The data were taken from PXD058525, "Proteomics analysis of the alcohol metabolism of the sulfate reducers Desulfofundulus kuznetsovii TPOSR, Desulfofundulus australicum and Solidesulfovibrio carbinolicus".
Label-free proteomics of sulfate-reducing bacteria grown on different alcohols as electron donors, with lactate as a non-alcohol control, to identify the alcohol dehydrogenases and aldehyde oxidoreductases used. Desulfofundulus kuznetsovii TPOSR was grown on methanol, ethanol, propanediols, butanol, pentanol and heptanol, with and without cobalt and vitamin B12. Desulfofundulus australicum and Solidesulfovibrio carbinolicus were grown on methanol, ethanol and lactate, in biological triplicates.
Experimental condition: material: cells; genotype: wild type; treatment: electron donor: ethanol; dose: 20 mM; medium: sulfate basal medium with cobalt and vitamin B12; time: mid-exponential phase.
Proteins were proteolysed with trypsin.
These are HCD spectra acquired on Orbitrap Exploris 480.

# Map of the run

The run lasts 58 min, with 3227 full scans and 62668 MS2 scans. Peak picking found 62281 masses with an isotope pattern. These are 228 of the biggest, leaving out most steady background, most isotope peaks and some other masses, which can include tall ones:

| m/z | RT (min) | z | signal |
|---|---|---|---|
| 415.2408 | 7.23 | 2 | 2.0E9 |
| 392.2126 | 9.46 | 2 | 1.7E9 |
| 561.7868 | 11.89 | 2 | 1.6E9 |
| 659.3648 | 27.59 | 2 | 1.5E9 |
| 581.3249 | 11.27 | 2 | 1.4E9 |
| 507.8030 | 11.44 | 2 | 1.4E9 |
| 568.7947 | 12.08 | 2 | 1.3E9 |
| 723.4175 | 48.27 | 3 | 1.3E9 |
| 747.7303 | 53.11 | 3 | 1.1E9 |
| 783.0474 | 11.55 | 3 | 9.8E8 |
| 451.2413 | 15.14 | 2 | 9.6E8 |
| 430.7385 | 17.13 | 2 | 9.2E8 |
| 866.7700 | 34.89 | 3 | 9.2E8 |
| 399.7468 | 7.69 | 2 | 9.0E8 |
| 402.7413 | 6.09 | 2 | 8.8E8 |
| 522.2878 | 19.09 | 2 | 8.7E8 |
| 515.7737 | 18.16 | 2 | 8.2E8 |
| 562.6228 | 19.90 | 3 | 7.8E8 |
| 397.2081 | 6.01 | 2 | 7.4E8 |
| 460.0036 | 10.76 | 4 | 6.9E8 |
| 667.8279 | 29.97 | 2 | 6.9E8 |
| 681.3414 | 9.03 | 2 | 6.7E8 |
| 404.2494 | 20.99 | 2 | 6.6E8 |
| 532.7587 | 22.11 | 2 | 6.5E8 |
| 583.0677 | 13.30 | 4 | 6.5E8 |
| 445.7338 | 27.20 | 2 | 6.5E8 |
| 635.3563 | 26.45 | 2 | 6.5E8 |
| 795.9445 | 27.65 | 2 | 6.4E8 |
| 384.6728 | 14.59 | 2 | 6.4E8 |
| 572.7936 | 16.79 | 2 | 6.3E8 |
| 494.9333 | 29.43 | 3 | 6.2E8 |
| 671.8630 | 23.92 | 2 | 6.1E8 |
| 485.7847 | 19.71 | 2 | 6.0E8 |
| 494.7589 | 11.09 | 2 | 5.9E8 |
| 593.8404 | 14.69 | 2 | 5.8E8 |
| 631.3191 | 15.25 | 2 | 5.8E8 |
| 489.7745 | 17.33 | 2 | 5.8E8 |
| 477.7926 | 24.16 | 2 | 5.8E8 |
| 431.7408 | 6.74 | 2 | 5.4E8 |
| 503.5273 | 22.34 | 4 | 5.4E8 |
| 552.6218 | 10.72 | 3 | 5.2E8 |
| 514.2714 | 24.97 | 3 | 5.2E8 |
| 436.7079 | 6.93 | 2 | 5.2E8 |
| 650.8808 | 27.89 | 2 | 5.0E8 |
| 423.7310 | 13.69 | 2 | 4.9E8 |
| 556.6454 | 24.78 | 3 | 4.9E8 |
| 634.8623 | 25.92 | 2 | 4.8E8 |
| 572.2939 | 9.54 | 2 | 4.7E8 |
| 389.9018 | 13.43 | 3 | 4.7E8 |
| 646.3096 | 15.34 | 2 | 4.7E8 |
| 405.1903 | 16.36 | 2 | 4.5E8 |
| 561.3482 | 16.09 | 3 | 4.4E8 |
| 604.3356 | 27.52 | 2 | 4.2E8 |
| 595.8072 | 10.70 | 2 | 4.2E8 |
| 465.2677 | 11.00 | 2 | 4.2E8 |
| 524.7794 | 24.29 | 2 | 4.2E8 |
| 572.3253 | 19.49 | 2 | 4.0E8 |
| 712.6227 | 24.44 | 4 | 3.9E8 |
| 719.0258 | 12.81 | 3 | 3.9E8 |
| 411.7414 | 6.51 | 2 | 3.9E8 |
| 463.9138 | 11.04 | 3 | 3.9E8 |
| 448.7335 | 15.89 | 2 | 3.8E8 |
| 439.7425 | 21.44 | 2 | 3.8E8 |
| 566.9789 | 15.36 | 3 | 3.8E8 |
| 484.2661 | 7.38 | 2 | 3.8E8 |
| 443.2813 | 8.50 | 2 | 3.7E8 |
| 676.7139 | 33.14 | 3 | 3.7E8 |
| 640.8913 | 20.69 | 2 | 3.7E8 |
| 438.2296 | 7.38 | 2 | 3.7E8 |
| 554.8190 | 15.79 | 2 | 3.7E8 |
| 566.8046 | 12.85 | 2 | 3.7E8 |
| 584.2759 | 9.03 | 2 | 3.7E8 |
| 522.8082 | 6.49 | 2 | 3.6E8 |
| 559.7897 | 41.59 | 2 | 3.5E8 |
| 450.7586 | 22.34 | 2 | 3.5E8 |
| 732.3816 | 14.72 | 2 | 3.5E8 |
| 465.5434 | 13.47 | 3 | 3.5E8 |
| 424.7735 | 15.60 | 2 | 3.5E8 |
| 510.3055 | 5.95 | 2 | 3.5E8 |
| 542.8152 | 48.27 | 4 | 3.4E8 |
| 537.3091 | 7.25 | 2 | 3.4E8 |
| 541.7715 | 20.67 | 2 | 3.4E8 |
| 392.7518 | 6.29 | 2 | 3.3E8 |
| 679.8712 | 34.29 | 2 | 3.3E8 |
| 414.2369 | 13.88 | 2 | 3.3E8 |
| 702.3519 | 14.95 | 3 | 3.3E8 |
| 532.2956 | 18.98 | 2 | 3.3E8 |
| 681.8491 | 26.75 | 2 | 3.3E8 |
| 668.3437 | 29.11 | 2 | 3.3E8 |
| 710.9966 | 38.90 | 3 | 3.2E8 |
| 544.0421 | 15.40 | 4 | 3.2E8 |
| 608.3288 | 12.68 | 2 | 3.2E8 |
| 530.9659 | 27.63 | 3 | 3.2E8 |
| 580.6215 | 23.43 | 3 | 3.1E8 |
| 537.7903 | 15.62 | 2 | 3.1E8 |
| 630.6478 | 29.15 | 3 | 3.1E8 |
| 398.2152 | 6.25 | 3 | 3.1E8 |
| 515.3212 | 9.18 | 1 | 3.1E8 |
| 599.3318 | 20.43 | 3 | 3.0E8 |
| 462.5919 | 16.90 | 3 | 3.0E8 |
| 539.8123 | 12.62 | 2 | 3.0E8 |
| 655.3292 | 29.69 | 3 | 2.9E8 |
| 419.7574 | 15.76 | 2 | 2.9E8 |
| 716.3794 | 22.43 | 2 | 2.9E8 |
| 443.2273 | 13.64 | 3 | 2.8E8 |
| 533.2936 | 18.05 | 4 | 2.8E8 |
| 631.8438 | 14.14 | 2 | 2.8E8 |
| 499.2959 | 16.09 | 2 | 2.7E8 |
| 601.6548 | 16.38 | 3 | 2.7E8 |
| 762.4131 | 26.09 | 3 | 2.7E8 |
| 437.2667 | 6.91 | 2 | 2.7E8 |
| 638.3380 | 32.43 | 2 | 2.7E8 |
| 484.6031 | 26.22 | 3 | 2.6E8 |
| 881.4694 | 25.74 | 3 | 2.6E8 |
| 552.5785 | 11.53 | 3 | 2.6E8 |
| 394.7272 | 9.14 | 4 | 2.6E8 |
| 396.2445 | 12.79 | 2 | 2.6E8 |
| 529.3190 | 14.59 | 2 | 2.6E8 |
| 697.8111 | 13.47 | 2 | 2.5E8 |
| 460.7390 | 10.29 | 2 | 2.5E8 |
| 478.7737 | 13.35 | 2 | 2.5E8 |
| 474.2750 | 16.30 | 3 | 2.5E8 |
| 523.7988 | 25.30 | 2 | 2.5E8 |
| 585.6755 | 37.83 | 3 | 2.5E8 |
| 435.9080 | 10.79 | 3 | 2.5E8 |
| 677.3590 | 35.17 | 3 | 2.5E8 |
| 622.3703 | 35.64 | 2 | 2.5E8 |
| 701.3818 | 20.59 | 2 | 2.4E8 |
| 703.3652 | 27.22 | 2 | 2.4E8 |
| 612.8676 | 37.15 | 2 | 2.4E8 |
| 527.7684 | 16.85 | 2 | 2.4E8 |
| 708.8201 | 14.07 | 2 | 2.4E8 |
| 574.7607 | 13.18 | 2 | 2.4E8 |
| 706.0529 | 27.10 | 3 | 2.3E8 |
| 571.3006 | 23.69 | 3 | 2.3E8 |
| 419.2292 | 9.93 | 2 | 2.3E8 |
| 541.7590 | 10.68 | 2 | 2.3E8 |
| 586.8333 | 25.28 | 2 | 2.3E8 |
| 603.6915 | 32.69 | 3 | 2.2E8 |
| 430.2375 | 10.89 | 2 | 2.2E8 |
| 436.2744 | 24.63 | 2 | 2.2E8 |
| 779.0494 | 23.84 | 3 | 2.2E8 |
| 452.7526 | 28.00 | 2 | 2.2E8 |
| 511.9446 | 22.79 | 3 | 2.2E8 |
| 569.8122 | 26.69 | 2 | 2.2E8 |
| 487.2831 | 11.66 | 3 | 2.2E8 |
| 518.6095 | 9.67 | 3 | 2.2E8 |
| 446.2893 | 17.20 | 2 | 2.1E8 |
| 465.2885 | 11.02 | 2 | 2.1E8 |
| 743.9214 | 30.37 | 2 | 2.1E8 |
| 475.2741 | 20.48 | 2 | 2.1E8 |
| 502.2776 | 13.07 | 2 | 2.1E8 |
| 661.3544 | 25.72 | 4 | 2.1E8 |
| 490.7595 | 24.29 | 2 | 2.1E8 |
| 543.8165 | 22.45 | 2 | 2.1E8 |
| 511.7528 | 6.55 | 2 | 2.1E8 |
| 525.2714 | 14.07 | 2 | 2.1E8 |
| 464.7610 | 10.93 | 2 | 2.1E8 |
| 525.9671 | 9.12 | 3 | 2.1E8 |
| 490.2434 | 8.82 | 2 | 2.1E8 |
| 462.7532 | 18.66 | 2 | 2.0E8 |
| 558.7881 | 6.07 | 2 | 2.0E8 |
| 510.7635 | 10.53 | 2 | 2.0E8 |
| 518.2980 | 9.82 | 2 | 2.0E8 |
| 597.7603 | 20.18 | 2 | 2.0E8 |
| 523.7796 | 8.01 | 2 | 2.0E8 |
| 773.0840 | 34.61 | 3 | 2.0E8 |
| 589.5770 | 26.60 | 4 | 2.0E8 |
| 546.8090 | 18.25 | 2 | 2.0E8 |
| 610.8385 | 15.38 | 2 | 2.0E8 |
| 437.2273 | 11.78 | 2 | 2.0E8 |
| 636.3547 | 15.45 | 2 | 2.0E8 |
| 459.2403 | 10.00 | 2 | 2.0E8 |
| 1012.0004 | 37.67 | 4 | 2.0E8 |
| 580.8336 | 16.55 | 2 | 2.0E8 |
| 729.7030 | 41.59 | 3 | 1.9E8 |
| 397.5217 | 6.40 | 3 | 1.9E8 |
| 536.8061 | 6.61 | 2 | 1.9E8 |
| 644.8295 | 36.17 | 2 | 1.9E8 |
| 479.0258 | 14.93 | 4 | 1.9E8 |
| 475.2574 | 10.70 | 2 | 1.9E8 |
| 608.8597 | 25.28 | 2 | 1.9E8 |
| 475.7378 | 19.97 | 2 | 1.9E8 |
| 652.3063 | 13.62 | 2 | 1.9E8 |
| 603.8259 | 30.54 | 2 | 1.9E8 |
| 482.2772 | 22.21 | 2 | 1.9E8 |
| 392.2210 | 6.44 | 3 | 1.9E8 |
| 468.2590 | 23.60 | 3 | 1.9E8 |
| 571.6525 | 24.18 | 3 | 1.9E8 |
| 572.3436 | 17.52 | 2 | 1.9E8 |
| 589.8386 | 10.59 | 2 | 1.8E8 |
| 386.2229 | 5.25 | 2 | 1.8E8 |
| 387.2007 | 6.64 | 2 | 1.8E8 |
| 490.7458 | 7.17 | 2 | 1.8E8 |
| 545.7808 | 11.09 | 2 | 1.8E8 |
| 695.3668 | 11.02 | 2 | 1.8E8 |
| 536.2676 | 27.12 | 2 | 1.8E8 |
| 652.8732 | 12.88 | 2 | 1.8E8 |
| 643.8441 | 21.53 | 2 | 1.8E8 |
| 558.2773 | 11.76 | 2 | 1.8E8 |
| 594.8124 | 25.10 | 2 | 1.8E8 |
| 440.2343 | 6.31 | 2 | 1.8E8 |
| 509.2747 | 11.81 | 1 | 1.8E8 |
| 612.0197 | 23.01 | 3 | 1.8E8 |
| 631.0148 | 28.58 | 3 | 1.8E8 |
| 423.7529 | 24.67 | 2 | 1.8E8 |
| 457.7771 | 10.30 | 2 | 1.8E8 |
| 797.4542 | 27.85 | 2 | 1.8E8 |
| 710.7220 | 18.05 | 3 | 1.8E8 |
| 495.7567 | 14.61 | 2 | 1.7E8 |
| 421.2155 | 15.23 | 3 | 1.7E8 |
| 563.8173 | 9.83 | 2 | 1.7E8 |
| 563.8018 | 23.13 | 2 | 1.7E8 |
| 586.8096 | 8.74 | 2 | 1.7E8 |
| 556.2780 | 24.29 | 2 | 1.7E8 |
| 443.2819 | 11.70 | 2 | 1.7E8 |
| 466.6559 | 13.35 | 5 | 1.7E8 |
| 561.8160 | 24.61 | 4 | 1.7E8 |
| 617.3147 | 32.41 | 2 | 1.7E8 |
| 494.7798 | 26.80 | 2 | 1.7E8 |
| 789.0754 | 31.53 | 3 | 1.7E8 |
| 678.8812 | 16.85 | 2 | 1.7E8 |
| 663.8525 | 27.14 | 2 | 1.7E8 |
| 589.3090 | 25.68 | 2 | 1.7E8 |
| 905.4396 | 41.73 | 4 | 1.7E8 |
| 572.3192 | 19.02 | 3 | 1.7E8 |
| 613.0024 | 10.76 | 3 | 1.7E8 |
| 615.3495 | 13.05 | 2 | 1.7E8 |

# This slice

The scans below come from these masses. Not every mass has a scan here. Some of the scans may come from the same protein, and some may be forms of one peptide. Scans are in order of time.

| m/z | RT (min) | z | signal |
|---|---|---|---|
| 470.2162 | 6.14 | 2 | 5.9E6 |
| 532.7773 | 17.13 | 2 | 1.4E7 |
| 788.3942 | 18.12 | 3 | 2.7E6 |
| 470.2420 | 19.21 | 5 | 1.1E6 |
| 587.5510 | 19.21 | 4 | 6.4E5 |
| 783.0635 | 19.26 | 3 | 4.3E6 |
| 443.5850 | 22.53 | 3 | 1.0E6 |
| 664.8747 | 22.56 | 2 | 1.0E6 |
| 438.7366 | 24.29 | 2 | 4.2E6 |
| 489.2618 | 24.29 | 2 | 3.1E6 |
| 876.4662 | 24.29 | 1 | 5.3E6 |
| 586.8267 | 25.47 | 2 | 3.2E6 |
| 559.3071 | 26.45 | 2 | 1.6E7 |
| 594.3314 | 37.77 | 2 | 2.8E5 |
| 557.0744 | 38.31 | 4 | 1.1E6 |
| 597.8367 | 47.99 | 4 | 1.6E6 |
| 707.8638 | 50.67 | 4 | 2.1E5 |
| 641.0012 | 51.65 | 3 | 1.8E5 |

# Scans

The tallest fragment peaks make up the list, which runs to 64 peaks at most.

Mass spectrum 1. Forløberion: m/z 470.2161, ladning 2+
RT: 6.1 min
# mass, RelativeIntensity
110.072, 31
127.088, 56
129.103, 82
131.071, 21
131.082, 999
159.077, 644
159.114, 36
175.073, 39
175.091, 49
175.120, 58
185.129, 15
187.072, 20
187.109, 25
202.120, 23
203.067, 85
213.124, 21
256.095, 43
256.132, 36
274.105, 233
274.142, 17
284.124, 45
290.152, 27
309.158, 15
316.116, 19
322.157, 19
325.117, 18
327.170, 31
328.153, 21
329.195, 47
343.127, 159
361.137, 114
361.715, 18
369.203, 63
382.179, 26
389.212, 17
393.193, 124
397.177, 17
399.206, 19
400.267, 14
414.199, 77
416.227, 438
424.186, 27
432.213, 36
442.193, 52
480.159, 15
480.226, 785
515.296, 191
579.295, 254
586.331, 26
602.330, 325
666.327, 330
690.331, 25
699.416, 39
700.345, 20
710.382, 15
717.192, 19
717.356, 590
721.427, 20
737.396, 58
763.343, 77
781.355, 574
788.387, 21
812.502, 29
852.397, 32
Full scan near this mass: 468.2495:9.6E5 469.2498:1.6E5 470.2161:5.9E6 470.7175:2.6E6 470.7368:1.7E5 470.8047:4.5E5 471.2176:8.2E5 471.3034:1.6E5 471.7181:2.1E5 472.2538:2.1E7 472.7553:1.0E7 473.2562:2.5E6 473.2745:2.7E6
Rank 1: SADSVSAM[Oxidation]R
Probability correct: 99%
Source protein: Small ribosomal subunit protein uS5 (rpsE, A0A4P6HNS7, Solidesulfovibrio carbinolicus)
What each peak is:
* 131.082 = a(2)
* 159.077 = b(2)
* 159.114 = int(SV-CO)
* 175.073 = int(DS-CO)
* 175.120 = y(1)
* 187.072 = int(AD)
* 187.109 = int(SV)
* 203.067 = int(DS)
* 256.095 = b(3)-H2O
* 256.132 = int(SVS-H2O)
* 274.105 = b(3)
* 274.142 = int(SVS)
* 290.152 = y(5)^2+
* 322.157 = y(2)
* 329.195 = y(3)-CH4SO
* 343.127 = b(4)-H2O
* 361.137 = b(4)
* 382.179 = y(7)-H2O^2+
* 393.193 = y(3)
* 416.227 = y(4)-CH4SO
* 442.193 = b(5)-H2O
* 480.226 = y(4)
* 579.295 = y(5)
* 602.330 = y(6)-CH4SO
* 666.327 = y(6)
* 717.356 = y(7)-CH4SO
* 763.343 = y(7)-H2O
* 781.355 = y(7)
* 852.397 = y(8)
Probably co-isolated: KLLADKPR (2+), giving y(3) 400.267, y(4) 515.296, y(5) 586.331, y(6) 699.416, y(7) 812.502

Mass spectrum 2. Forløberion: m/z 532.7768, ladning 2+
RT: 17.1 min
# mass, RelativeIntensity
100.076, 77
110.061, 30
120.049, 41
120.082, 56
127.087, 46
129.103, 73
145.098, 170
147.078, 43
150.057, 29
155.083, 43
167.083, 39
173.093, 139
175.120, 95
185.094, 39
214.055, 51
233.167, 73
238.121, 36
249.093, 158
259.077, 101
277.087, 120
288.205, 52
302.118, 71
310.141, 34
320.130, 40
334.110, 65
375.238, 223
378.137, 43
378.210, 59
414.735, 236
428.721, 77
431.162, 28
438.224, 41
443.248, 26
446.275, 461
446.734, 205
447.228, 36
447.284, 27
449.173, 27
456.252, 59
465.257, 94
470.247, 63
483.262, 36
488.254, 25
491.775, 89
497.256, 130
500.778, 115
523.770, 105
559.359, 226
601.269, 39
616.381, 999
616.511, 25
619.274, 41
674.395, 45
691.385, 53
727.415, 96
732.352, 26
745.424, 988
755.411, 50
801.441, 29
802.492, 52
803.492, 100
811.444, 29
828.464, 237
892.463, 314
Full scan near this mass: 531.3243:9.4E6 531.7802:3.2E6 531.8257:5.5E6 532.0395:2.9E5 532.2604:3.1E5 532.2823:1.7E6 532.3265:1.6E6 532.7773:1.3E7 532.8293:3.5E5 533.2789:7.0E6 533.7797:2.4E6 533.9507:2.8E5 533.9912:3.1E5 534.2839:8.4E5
Rank 1: ATM[Oxidation]EGLASLR
Probability correct: 99%
Source protein: Small ribosomal subunit protein uS5 (rpsE, A0A4P6HNS7, Solidesulfovibrio carbinolicus)
What each peak is:
* 145.098 = a(2)
* 155.083 = b(2)-H2O
* 173.093 = b(2)
* 175.120 = y(1)
* 249.093 = int(TM[Oxidation])
* 259.077 = int(M[Oxidation]E-H2O)
* 277.087 = int(M[Oxidation]E)
* 288.205 = y(2)
* 302.118 = b(3)-H2O
* 320.130 = b(3)
* 334.110 = int(M[Oxidation]EG)
* 375.238 = y(3)
* 378.137 = int(TM[Oxidation]E)
* 414.735 = y(8)-CH4SO^2+
* 431.162 = b(4)-H2O
* 438.224 = y(8)-NH3^2+
* 446.275 = y(4)
* 446.734 = y(8)^2+
* 449.173 = b(4)
* 465.257 = y(9)-CH4SO^2+
* 488.254 = y(9)-H2O^2+
* 497.256 = y(9)^2+
* 500.778 = p-CH4SO^2+
* 523.770 = p-H2O^2+
* 559.359 = y(5)
* 601.269 = b(6)-H2O
* 616.381 = y(6)
* 619.274 = b(6)
* 727.415 = y(7)-H2O
* 745.424 = y(7)
* 828.464 = y(8)-CH4SO
* 892.463 = y(8)

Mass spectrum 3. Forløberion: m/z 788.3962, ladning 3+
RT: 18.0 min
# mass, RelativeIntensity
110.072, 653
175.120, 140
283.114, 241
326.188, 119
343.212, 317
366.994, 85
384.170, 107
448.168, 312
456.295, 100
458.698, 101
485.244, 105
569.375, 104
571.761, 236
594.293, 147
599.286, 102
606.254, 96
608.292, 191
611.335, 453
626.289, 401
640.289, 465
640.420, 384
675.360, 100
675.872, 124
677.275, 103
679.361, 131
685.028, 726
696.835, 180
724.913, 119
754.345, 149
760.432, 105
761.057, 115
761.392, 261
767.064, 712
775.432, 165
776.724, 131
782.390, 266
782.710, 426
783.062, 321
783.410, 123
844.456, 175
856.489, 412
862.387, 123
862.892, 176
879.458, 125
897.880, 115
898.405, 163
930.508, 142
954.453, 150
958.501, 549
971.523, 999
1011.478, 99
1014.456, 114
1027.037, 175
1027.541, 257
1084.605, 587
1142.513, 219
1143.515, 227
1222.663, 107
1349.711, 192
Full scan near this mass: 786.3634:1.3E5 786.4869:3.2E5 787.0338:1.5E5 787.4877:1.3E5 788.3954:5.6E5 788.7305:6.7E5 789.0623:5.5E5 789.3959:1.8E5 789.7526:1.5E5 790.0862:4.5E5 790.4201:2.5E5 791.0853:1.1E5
Rank 1: M[Oxidation]YHGTAHTVGAHIDTDAIIPAR
Probability correct: 99%
Source protein: 3-isopropylmalate dehydratase small subunit (leuD, A0A4P6I2W6, Solidesulfovibrio carbinolicus)
What each peak is:
* 110.072 = H immonium
* 175.120 = y(1)
* 283.114 = a(2)
* 326.188 = y(3)-NH3
* 343.212 = y(3)
* 384.170 = b(3)-CH4SO
* 448.168 = b(3)
* 456.295 = y(4)
* 569.375 = y(5)
* 571.761 = b(11)^2+
* 611.335 = y(11)^2+
* 640.289 = b(12)^2+
* 640.420 = y(6)
* 675.360 = y(13)^2+
* 677.275 = b(6)
* 685.028 = y(20)^3+
* 696.835 = b(13)^2+
* 724.913 = y(14)^2+
* 754.345 = b(14)^2+
* 767.064 = p-CH4SO^3+
* 775.432 = y(15)^2+
* 782.390 = p-H2O^3+
* 782.710 = p-NH3^3+
* 856.489 = y(8)
* 862.387 = b(16)^2+
* 862.892 = b(16)^2+ 13C
* 879.458 = y(17)^2+
* 897.880 = b(17)^2+
* 954.453 = b(18)^2+
* 958.501 = y(19)^2+
* 971.523 = y(9)
* 1014.456 = b(9)
* 1027.037 = y(20)^2+
* 1027.541 = y(20)^2+ 13C
* 1084.605 = y(10)
* 1142.513 = b(11)
* 1143.515 = b(11) 13C
* 1349.711 = y(13)

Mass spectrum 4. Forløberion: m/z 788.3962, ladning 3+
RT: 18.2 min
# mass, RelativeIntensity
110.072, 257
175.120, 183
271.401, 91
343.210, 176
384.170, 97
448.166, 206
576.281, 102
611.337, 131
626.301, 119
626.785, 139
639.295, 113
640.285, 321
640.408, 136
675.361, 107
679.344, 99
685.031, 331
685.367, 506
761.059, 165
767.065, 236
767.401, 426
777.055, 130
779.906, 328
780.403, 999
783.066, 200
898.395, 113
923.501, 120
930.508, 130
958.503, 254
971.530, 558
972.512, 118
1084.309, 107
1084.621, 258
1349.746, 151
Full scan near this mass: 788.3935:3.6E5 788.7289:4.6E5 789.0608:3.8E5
Same precursor as scan 3 and at about the same time. The peaks in common include that scan's y(3), y(6), y(9), y(10), y(11)^2+, y(13)^2+, y(19)^2+ and y(20)^3+.
Rank 1: M[Oxidation]YHGTAHTVGAHIDTDAIIPAR
Probability correct: 90%
Source protein: 3-isopropylmalate dehydratase small subunit (leuD, A0A4P6I2W6, Solidesulfovibrio carbinolicus)
What each peak is:
* 110.072 = H immonium
* 175.120 = y(1)
* 343.210 = y(3)
* 384.170 = b(3)-CH4SO
* 448.166 = b(3)
* 611.337 = y(11)^2+
* 640.285 = b(12)^2+
* 640.408 = y(6)
* 675.361 = y(13)^2+
* 685.031 = y(20)^3+
* 685.367 = y(20)^3+ 13C
* 767.065 = p-CH4SO^3+
* 767.401 = p-CH4SO^3+ 13C
* 958.503 = y(19)^2+
* 971.530 = y(9)
* 1084.621 = y(10)

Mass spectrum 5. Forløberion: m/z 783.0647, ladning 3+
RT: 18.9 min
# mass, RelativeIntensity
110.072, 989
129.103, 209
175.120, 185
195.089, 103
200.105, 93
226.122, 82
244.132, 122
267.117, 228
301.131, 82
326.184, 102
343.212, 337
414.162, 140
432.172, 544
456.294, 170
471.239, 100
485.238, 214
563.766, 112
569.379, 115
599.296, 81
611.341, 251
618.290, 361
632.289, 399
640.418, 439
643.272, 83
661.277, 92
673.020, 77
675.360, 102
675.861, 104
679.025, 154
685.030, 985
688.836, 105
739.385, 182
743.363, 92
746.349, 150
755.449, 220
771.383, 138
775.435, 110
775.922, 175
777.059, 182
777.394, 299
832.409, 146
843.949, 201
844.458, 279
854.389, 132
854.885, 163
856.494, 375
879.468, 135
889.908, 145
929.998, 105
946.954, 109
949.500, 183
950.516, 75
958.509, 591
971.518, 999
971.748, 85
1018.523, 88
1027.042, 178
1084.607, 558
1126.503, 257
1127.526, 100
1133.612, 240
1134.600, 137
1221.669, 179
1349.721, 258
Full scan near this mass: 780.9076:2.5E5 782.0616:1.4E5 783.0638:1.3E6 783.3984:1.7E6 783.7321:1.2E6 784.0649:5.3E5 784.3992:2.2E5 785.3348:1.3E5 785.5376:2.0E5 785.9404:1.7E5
Compared with scan 3, this peptide measures about 15.99 Da lighter. The peaks in common include that scan's y(11)^2+, y(13), y(13)^2+, y(15)^2+, y(17)^2+, y(19)^2+, y(20)^2+ and y(20)^3+. Shifted by that mass, divided by the ion's charge: scan 3's b(3) to 432.172, b(6) to 661.277, b(11) to 1126.503, b(11)^2+ to 563.766, b(12)^2+ to 632.289.
Rank 1: MYHGTAHTVGAHIDTDAIIPAR
Probability correct: 99%
Source protein: 3-isopropylmalate dehydratase small subunit (leuD, A0A4P6I2W6, Solidesulfovibrio carbinolicus)
What each peak is:
* 110.072 = H immonium
* 175.120 = y(1)
* 195.089 = int(HG)
* 267.117 = a(2)
* 301.131 = int(YH)
* 326.184 = y(3)-NH3
* 343.212 = y(3)
* 414.162 = b(3)-H2O
* 432.172 = b(3)
* 456.294 = y(4)
* 563.766 = b(11)^2+
* 569.379 = y(5)
* 611.341 = y(11)^2+
* 632.289 = b(12)^2+
* 640.418 = y(6)
* 643.272 = b(6)-H2O
* 661.277 = b(6)
* 675.360 = y(13)^2+
* 675.861 = y(13)^2+ 13C
* 685.030 = y(20)^3+
* 688.836 = b(13)^2+
* 739.385 = y(21)^3+
* 746.349 = b(14)^2+
* 755.449 = y(7)
* 775.435 = y(15)^2+
* 777.059 = p-H2O^3+
* 777.394 = p-NH3^3+
* 843.949 = y(16)^2+
* 844.458 = y(16)^2+ 13C
* 854.389 = b(16)^2+
* 854.885 = b(16)^2+ 13C
* 856.494 = y(8)
* 879.468 = y(17)^2+
* 889.908 = b(17)^2+
* 929.998 = y(18)^2+
* 949.500 = y(19)-H2O^2+
* 958.509 = y(19)^2+
* 971.518 = y(9)
* 1018.523 = y(20)-NH3^2+
* 1027.042 = y(20)^2+
* 1084.607 = y(10)
* 1126.503 = b(11)
* 1221.669 = y(11)
* 1349.721 = y(13)

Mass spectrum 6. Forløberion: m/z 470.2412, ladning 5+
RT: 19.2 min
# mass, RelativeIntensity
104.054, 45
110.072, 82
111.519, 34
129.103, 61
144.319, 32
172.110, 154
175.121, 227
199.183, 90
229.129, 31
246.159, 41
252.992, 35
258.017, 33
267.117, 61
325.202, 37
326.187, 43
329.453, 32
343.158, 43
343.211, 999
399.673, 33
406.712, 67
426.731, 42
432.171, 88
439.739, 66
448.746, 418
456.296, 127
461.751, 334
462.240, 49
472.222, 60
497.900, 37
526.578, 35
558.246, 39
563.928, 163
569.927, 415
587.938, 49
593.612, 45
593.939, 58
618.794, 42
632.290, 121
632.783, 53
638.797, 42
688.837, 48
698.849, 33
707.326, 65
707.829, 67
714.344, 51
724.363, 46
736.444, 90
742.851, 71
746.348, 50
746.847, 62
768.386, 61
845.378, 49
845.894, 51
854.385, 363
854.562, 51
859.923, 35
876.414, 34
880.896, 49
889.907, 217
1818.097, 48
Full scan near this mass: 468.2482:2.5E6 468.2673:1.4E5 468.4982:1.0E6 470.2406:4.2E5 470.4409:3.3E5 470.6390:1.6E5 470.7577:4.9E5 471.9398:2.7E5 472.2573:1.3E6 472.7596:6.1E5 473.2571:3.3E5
The same neutral mass as scan 5, in a different charge state and at about the same time. Shared peaks include that scan's b(12)^2+, b(13)^2+, b(14)^2+, b(16)^2+, b(17)^2+, y(1), y(3) and y(4).
Rank 1: MYHGTAHTVGAHIDTDAIIPAR
Probability correct: 99%
Source protein: 3-isopropylmalate dehydratase small subunit (leuD, A0A4P6I2W6, Solidesulfovibrio carbinolicus)
What each peak is:
* 104.054 = M immonium
* 110.072 = H immonium
* 172.110 = y(3)^2+
* 175.121 = y(1)
* 229.129 = y(2)-NH3
* 246.159 = y(2)
* 267.117 = a(2)
* 325.202 = y(3)-H2O
* 326.187 = y(3)-NH3
* 343.211 = y(3)
* 399.673 = b(7)^2+
* 432.171 = b(3)
* 456.296 = y(4)
* 497.900 = b(14)^3+
* 569.927 = b(16)^3+
* 593.612 = b(17)^3+
* 632.290 = b(12)^2+
* 688.837 = b(13)^2+
* 746.348 = b(14)^2+
* 746.847 = b(14)^2+ 13C
* 845.378 = b(16)-H2O^2+
* 854.385 = b(16)^2+
* 880.896 = b(17)-H2O^2+
* 889.907 = b(17)^2+

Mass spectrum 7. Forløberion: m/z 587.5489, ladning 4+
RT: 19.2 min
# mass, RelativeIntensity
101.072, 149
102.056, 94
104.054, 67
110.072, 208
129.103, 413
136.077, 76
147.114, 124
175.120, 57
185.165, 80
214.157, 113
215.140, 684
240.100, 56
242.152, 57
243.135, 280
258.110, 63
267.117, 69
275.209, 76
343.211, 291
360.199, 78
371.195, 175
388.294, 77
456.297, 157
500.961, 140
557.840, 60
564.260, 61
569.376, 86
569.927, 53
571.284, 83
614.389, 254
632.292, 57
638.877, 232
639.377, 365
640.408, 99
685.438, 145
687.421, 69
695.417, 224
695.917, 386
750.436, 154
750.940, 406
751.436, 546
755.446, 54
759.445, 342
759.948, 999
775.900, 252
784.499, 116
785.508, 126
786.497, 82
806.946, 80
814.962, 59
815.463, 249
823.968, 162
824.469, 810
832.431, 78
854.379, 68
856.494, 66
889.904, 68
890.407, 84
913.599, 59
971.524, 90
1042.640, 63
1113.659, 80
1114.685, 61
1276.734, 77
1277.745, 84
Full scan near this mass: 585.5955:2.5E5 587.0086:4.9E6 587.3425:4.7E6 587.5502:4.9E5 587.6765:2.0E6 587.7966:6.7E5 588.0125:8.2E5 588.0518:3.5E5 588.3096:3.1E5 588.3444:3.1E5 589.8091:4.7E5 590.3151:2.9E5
Same neutral mass as scan 6, at another charge and at about the same time. The peaks in common include scan 6's b(12)^2+, b(16)^2+, b(16)^3+, b(17)^2+, y(1), y(3) and y(4).
Rank 1: MYHGTAHTVGAHIDTDAIIPAR
Probability correct: 90%
Source protein: 3-isopropylmalate dehydratase small subunit (leuD, A0A4P6I2W6, Solidesulfovibrio carbinolicus)
What each peak is:
* 104.054 = M immonium
* 110.072 = H immonium
* 136.077 = Y immonium
* 175.120 = y(1)
* 267.117 = a(2)
* 343.211 = y(3)
* 456.297 = y(4)
* 569.376 = y(5)
* 569.927 = b(16)^3+
* 632.292 = b(12)^2+
* 755.446 = y(7)
* 854.379 = b(16)^2+
* 856.494 = y(8)
* 889.904 = b(17)^2+
* 890.407 = b(17)^2+ 13C
* 971.524 = y(9)
Probably co-isolated: LEQIYAEKVAPELKK (3+), giving y(1) 147.114, b(2) 243.135, y(2) 275.209, b(3) 371.195, y(3) 388.294, y(5) 614.389, y(7) 784.499

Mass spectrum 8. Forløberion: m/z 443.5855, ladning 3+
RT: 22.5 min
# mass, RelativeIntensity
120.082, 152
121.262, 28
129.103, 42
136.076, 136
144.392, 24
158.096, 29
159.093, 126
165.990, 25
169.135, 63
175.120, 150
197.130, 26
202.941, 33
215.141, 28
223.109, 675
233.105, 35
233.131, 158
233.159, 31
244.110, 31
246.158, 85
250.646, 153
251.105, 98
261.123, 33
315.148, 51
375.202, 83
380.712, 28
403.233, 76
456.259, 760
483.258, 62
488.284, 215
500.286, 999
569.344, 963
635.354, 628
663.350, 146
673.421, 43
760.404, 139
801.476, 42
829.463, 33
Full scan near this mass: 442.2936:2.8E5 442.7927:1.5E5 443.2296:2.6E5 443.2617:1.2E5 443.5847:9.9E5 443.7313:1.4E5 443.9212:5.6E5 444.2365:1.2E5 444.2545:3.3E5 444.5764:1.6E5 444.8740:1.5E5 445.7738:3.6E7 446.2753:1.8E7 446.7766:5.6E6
Rank 1: RLADIPYPVER
Probability correct: 99%
Source protein: Uncharacterized protein (C3Y92_19610, A0A4P6HRE8, Solidesulfovibrio carbinolicus)
What each peak is:
* 136.076 = Y immonium
* 158.096 = y(1)-NH3
* 169.135 = int(PV-CO)
* 175.120 = y(1)
* 197.130 = int(PV)
* 233.131 = int(PY-CO)
* 250.646 = y(4)^2+
* 261.123 = int(PY)
* 403.233 = y(3)
* 456.259 = b(4)
* 483.258 = y(4)-NH3
* 500.286 = y(4)
* 569.344 = b(5)
* 663.350 = y(5)
* 760.404 = y(6)
* 829.463 = b(7)

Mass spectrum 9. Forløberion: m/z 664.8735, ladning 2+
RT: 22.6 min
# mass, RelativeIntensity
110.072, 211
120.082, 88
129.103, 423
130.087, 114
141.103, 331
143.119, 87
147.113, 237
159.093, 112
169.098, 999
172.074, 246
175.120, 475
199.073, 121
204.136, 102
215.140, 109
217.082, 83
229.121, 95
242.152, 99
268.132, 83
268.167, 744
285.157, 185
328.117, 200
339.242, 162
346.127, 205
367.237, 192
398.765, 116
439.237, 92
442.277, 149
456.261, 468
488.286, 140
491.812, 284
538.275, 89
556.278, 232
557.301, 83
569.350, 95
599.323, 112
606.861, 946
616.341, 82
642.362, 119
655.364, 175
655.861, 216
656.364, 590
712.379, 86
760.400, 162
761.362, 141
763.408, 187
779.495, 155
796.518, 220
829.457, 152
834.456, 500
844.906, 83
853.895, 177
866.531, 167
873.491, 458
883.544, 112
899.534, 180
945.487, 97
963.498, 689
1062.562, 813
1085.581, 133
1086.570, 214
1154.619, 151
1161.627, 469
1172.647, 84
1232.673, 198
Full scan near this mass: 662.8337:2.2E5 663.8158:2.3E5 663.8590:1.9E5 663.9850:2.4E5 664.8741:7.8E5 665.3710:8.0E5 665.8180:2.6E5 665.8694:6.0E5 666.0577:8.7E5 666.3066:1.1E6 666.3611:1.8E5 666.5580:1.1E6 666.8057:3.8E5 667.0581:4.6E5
The same neutral mass as scan 8, at another charge and at about the same time. The peaks in common include scan 8's b(4), b(5), b(7), y(1) and y(6).
Rank 1: RLADIPYPVER
Probability correct: 98%
Source protein: Uncharacterized protein (C3Y92_19610, A0A4P6HRE8, Solidesulfovibrio carbinolicus)
What each peak is:
* 175.120 = y(1)
* 439.237 = b(4)-NH3
* 456.261 = b(4)
* 569.350 = b(5)
* 655.861 = p-H2O^2+
* 656.364 = p-NH3^2+
* 760.400 = y(6)
* 829.457 = b(7)
* 873.491 = y(7)
* 1154.619 = b(10)
* 1172.647 = y(10)

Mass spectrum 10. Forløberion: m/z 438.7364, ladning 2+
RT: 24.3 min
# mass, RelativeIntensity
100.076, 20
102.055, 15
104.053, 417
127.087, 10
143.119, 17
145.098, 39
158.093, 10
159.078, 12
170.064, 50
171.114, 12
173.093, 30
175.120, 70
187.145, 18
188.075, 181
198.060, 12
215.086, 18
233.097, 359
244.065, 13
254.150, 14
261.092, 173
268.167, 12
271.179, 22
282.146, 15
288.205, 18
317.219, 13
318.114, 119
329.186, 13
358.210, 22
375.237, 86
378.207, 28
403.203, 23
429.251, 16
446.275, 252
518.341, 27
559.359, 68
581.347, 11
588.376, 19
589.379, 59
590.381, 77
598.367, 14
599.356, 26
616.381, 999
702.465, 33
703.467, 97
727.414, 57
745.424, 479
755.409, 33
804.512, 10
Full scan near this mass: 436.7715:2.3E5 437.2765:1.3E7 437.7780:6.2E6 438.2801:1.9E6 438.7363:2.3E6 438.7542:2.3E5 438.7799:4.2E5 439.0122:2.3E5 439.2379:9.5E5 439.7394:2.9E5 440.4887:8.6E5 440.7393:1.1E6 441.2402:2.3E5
Compared with scan 2, this peptide measures about 188.08 Da lighter. The peaks in common include that scan's y(1), y(2), y(3), y(4), y(5), y(6) and y(7). Shifted by that mass: that scan's b(4) to 261.092 (b(2) here).
Rank 1: MEGLASLR
Probability correct: 99%
Source protein: Small ribosomal subunit protein uS5 (rpsE, A0A4P6HNS7, Solidesulfovibrio carbinolicus)
What each peak is:
* 102.055 = E immonium
* 104.053 = M immonium
* 143.119 = int(GL-CO)
* 158.093 = y(1)-NH3
* 159.078 = int(AS)
* 171.114 = int(GL)
* 175.120 = y(1)
* 233.097 = a(2)
* 261.092 = b(2)
* 271.179 = y(2)-NH3
* 288.205 = y(2)
* 318.114 = b(3)
* 329.186 = int(GLAS)
* 358.210 = y(3)-NH3
* 375.237 = y(3)
* 429.251 = y(4)-NH3
* 446.275 = y(4)
* 559.359 = y(5)
* 598.367 = y(6)-H2O
* 599.356 = y(6)-NH3
* 616.381 = y(6)
* 727.414 = y(7)-H2O
* 745.424 = y(7)

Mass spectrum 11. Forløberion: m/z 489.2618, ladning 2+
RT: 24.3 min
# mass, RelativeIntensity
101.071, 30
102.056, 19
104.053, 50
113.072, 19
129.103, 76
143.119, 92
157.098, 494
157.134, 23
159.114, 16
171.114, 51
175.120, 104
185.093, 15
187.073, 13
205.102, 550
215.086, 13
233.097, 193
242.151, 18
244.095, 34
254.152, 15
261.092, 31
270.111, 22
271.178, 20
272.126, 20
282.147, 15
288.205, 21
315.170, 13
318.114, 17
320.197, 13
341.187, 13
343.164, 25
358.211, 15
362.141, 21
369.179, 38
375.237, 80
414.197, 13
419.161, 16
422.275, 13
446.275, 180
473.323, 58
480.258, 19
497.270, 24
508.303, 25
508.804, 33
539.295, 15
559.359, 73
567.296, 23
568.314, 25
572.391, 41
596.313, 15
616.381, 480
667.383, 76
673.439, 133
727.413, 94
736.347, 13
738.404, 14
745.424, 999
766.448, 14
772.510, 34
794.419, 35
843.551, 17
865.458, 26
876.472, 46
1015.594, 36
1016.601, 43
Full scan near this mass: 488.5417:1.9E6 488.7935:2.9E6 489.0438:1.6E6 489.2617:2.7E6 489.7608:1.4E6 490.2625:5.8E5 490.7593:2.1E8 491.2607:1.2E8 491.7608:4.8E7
Against scan 10, this peptide measures about 101.05 Da heavier. The two peak together, so the shorter may have broken off the longer in the ion source. Recurring here: that scan's y(1), y(2), y(3), y(4), y(5), y(6) and y(7). Moved by the same mass: that scan's b(2) to 362.141 (b(3) here), b(3) to 419.161 (b(4) here).
Rank 1: TMEGLASLR
Probability correct: 99%
Source protein: Small ribosomal subunit protein uS5 (rpsE, A0A4P6HNS7, Solidesulfovibrio carbinolicus)
What each peak is:
* 102.056 = E immonium
* 104.053 = M immonium
* 143.119 = int(GL-CO)
* 171.114 = int(GL)
* 175.120 = y(1)
* 187.073 = int(EG)
* 205.102 = a(2)
* 215.086 = b(2)-H2O
* 233.097 = b(2)
* 242.151 = int(GLA)
* 261.092 = int(ME)
* 271.178 = y(2)-NH3
* 288.205 = y(2)
* 318.114 = int(MEG)
* 358.211 = y(3)-NH3
* 362.141 = b(3)
* 375.237 = y(3)
* 419.161 = b(4)
* 446.275 = y(4)
* 480.258 = p-H2O^2+
* 559.359 = y(5)
* 616.381 = y(6)
* 727.413 = y(7)-H2O
* 745.424 = y(7)
* 876.472 = y(8)

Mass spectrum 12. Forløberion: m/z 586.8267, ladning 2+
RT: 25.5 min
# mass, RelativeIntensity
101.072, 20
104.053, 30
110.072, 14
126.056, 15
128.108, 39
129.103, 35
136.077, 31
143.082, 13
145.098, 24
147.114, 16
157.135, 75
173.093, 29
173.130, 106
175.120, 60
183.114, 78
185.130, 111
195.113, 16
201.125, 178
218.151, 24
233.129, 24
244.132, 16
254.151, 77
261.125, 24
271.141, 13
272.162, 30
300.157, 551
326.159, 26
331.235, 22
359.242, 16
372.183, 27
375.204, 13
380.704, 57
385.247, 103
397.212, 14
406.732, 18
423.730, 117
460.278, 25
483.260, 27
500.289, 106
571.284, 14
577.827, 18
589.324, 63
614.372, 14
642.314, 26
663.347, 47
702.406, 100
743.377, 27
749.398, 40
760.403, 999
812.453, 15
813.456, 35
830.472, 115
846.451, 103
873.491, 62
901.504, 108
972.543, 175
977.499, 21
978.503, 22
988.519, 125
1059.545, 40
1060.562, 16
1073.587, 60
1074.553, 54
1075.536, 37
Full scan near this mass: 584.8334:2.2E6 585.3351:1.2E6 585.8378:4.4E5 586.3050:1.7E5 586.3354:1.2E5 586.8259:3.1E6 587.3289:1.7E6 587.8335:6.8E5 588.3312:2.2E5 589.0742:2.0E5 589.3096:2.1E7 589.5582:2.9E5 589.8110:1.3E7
Relative to scan 9, this peptide measures about 156.09 Da lighter. Shared peaks include scan 9's y(1), y(6) and y(7).
Rank 1: LADIPYPVER
Probability correct: 90%
Source protein: Uncharacterized protein (C3Y92_19610, A0A4P6HRE8, Solidesulfovibrio carbinolicus)
What each peak is:
* 136.077 = Y immonium
* 157.135 = a(2)
* 175.120 = y(1)
* 185.130 = b(2)
* 233.129 = int(PY-CO)
* 261.125 = int(PY)
* 272.162 = a(3)
* 300.157 = b(3)
* 380.704 = y(6)^2+
* 397.212 = int(ADIP)
* 483.260 = y(4)-NH3
* 500.289 = y(4)
* 577.827 = p-H2O^2+
* 663.347 = y(5)
* 743.377 = y(6)-NH3
* 760.403 = y(6)
* 873.491 = y(7)
* 988.519 = y(8)
* 1059.545 = y(9)
Probably co-isolated: VTAAQIEEIAK (2+), giving y(1) 147.114, b(2) 201.125, y(2) 218.151, y(3) 331.235, y(4) 460.278, y(5) 589.324, y(6) 702.406, y(7) 830.472, y(8) 901.504, y(9) 972.543, y(10) 1073.587

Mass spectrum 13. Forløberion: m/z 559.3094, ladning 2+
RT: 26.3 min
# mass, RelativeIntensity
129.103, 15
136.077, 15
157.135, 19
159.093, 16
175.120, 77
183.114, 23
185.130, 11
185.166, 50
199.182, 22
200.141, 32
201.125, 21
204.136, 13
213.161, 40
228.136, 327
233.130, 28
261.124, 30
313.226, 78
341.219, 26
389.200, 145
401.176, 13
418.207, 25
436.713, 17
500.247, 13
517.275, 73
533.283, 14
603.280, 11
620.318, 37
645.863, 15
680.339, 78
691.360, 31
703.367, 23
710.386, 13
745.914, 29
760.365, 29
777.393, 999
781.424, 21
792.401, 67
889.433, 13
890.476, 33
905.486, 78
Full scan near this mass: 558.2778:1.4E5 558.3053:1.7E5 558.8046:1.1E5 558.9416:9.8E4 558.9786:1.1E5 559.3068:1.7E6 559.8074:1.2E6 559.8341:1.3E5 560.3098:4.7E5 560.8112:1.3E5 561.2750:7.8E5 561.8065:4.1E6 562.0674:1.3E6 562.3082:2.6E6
Rank 1: GGLIPYVQDR
Probability correct: 99%
Source protein: 3-isopropylmalate dehydratase small subunit (leuD, A0A4P6I2W6, Solidesulfovibrio carbinolicus)
What each peak is:
* 136.077 = Y immonium
* 175.120 = y(1)
* 200.141 = a(3)
* 228.136 = b(3)
* 233.130 = int(PY-CO)
* 261.124 = int(PY)
* 313.226 = a(4)
* 341.219 = b(4)
* 389.200 = y(6)^2+
* 401.176 = y(3)-NH3
* 418.207 = y(3)
* 500.247 = y(4)-NH3
* 517.275 = y(4)
* 603.280 = int(PYVQD)
* 680.339 = y(5)
* 760.365 = y(6)-NH3
* 777.393 = y(6)
* 890.476 = y(7)

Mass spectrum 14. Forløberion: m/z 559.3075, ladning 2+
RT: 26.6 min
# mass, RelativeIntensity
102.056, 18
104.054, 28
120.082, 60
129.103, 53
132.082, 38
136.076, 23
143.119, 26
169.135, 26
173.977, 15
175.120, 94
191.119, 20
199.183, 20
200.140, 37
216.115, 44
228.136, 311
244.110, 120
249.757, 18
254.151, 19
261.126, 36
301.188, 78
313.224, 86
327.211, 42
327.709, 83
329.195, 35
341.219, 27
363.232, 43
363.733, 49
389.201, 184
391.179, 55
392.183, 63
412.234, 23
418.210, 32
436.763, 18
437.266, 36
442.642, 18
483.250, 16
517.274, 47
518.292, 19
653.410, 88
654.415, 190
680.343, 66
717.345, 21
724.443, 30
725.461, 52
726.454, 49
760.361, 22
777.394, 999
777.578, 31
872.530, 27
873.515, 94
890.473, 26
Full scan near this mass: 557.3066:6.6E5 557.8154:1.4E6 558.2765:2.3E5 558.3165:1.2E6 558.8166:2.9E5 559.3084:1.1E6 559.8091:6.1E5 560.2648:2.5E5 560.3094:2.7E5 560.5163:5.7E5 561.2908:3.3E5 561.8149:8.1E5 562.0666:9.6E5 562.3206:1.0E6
Same precursor as scan 13 and at about the same time. Recurring here: that scan's b(4), y(1), y(3), y(4), y(5), y(6), y(6)^2+ and y(7).
Rank 1: GGLIPYVQDR
Probability correct: 99%
Source protein: 3-isopropylmalate dehydratase small subunit (leuD, A0A4P6I2W6, Solidesulfovibrio carbinolicus)
What each peak is:
* 136.076 = Y immonium
* 175.120 = y(1)
* 200.140 = a(3)
* 228.136 = b(3)
* 261.126 = int(PY)
* 313.224 = a(4)
* 341.219 = b(4)
* 389.201 = y(6)^2+
* 418.210 = y(3)
* 517.274 = y(4)
* 680.343 = y(5)
* 760.361 = y(6)-NH3
* 777.394 = y(6)
* 890.473 = y(7)

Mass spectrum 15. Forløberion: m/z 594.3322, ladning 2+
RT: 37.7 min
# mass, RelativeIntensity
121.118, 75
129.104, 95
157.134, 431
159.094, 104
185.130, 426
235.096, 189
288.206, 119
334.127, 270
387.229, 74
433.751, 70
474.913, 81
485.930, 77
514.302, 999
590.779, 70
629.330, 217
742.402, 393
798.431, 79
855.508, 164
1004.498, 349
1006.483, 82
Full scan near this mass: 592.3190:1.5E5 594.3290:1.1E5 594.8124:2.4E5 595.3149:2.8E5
Rank 1: none found

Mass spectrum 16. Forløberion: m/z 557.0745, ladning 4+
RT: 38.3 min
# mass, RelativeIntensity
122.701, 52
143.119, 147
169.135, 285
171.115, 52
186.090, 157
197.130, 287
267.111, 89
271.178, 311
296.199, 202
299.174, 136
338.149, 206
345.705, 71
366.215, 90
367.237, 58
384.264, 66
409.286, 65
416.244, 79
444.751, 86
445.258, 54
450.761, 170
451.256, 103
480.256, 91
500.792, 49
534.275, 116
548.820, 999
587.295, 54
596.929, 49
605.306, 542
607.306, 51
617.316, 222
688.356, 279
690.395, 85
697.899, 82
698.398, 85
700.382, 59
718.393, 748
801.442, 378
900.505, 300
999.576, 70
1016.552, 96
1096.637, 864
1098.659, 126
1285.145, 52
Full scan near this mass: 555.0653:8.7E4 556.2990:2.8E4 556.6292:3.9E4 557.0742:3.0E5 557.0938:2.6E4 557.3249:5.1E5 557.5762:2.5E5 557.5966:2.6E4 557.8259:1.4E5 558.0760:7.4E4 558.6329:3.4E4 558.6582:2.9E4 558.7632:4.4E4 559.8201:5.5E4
Rank 1: EHAPVALLGAGIPVVIAHSFAR
Probability correct: 98%
Source protein: 3-isopropylmalate dehydratase small subunit (leuD, A0A4P6I2W6, Solidesulfovibrio carbinolicus)
What each peak is:
* 143.119 = int(VA-CO)
* 169.135 = int(PV-CO)
* 171.115 = int(VA)
* 186.090 = int(GAG)
* 197.130 = int(PV)
* 267.111 = b(2)
* 296.199 = int(PVV)
* 299.174 = int(LGAG)
* 338.149 = b(3)
* 366.215 = y(10)^3+
* 367.237 = int(GIPV)
* 409.286 = int(IPVV)
* 416.244 = b(8)^2+
* 444.751 = b(9)^2+
* 450.761 = y(8)^2+
* 480.256 = y(4)
* 534.275 = b(5)
* 548.820 = y(10)^2+
* 587.295 = b(6)-H2O
* 605.306 = b(6)
* 617.316 = y(5)
* 688.356 = y(6)
* 690.395 = a(7)
* 697.899 = y(14)^2+
* 698.398 = y(14)^2+ 13C
* 700.382 = b(7)-H2O
* 718.393 = b(7)
* 801.442 = y(7)
* 900.505 = y(8)
* 999.576 = y(9)
* 1016.552 = b(11)
* 1096.637 = y(10)

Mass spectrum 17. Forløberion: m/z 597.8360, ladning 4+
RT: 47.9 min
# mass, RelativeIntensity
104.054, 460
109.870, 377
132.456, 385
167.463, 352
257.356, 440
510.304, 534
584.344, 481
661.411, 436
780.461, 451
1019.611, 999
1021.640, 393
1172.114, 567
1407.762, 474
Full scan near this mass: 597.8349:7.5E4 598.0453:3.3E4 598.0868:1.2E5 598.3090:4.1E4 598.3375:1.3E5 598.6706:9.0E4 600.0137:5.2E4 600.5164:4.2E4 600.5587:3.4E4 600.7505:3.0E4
Rank 1: IASAVAALMAAVANDPAAAAVLAAHK
Probability correct: 60%
Source protein: Uncharacterized protein (C3Y92_19610, A0A4P6HRE8, Solidesulfovibrio carbinolicus), if the peptide is right
What each peak is:
* 104.054 = M immonium
* 510.304 = y(11)^2+
* 584.344 = b(7)
* 780.461 = y(8)
* 1019.611 = y(11)

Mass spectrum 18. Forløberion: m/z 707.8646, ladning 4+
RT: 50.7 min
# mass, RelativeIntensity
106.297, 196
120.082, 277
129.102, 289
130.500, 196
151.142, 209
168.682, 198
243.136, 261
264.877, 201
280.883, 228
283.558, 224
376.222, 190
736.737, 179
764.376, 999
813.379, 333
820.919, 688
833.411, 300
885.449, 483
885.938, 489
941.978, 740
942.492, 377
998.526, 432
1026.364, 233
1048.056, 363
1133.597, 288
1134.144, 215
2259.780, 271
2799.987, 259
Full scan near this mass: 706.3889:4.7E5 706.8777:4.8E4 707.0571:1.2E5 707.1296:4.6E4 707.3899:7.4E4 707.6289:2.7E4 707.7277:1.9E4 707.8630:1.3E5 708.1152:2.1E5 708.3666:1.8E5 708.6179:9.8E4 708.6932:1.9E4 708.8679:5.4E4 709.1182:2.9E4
Rank 1: NGFNMGLVLLEIGDDVSKIHDGDELK
Probability correct: 90%
Source protein: 3-isopropylmalate dehydratase small subunit (leuD, A0A4P6I2W6, Solidesulfovibrio carbinolicus)
What each peak is:
* 120.082 = F immonium
* 129.102 = y(1)-H2O
* 243.136 = int(LE)
* 736.737 = y(20)^3+
* 764.376 = y(14)^2+
* 813.379 = y(7)
* 820.919 = y(15)^2+
* 833.411 = b(8)
* 885.449 = y(16)^2+
* 941.978 = y(17)^2+
* 998.526 = y(18)^2+
* 1048.056 = y(19)^2+

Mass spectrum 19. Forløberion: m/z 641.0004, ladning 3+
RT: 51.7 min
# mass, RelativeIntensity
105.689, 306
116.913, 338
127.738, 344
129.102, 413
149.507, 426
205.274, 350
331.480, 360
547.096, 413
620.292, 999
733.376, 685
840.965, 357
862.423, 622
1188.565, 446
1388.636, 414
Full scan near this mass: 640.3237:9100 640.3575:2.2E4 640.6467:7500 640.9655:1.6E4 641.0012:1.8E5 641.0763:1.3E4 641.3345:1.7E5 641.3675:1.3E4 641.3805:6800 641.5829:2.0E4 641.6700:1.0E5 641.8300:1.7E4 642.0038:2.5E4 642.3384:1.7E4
Rank 1: NGFNMGLVLLEIGDDVSK
Probability correct: 60%
Source protein: 3-isopropylmalate dehydratase small subunit (leuD, A0A4P6I2W6, Solidesulfovibrio carbinolicus), if the peptide is right
What each peak is:
* 129.102 = y(1)-H2O
* 620.292 = y(6)
* 733.376 = y(7)
* 862.423 = y(8)

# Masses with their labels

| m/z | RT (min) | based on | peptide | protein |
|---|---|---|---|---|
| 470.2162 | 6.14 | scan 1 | SADSVSAM[Oxidation]R | rpsE |
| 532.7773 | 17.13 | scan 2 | ATM[Oxidation]EGLASLR | rpsE |
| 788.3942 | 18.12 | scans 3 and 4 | M[Oxidation]YHGTAHTVGAHIDTDAIIPAR | leuD |
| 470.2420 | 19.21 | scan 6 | MYHGTAHTVGAHIDTDAIIPAR | leuD |
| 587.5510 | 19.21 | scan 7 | MYHGTAHTVGAHIDTDAIIPAR | leuD |
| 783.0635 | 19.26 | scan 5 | MYHGTAHTVGAHIDTDAIIPAR | leuD |
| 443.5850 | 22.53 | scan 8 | RLADIPYPVER | Uncharacterized protein (A0A4P6HRE8) |
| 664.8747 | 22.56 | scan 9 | RLADIPYPVER | Uncharacterized protein (A0A4P6HRE8) |
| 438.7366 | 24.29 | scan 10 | MEGLASLR | rpsE |
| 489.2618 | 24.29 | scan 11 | TMEGLASLR | rpsE |
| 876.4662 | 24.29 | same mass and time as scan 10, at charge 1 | MEGLASLR | rpsE |
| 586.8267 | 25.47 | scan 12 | LADIPYPVER | Uncharacterized protein (A0A4P6HRE8) |
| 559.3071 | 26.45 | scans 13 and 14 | GGLIPYVQDR | leuD |
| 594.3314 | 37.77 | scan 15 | unknown | - |
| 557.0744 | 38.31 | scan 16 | EHAPVALLGAGIPVVIAHSFAR | leuD |
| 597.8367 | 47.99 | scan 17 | IASAVAALMAAVANDPAAAAVLAAHK (uncertain) | Uncharacterized protein (A0A4P6HRE8), if the peptide is right |
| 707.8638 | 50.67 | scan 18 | NGFNMGLVLLEIGDDVSKIHDGDELK | leuD |
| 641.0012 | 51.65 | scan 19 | NGFNMGLVLLEIGDDVSK (uncertain) | leuD, if the peptide is right |

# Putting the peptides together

- Scans 1, 2, 10 and 11: 4 peptides of Small ribosomal subunit protein uS5 (rpsE, A0A4P6HNS7, Solidesulfovibrio carbinolicus). These scans cover residues 137-155 of its 164 residues.
- Scans 3, 4, 5, 6, 7, 13, 14, 16 and 18: 4 peptides of 3-isopropylmalate dehydratase small subunit (leuD, A0A4P6I2W6, Solidesulfovibrio carbinolicus). These scans cover residues 1-22, 67-88, 93-118 and 151-160 of its 165 residues. Scan 19 may belong here too.
- Scans 8, 9 and 12: 2 peptides of Uncharacterized protein (C3Y92_19610, A0A4P6HRE8, Solidesulfovibrio carbinolicus). These scans cover residues 102-112 of its 148 residues. Scan 17 may belong here too.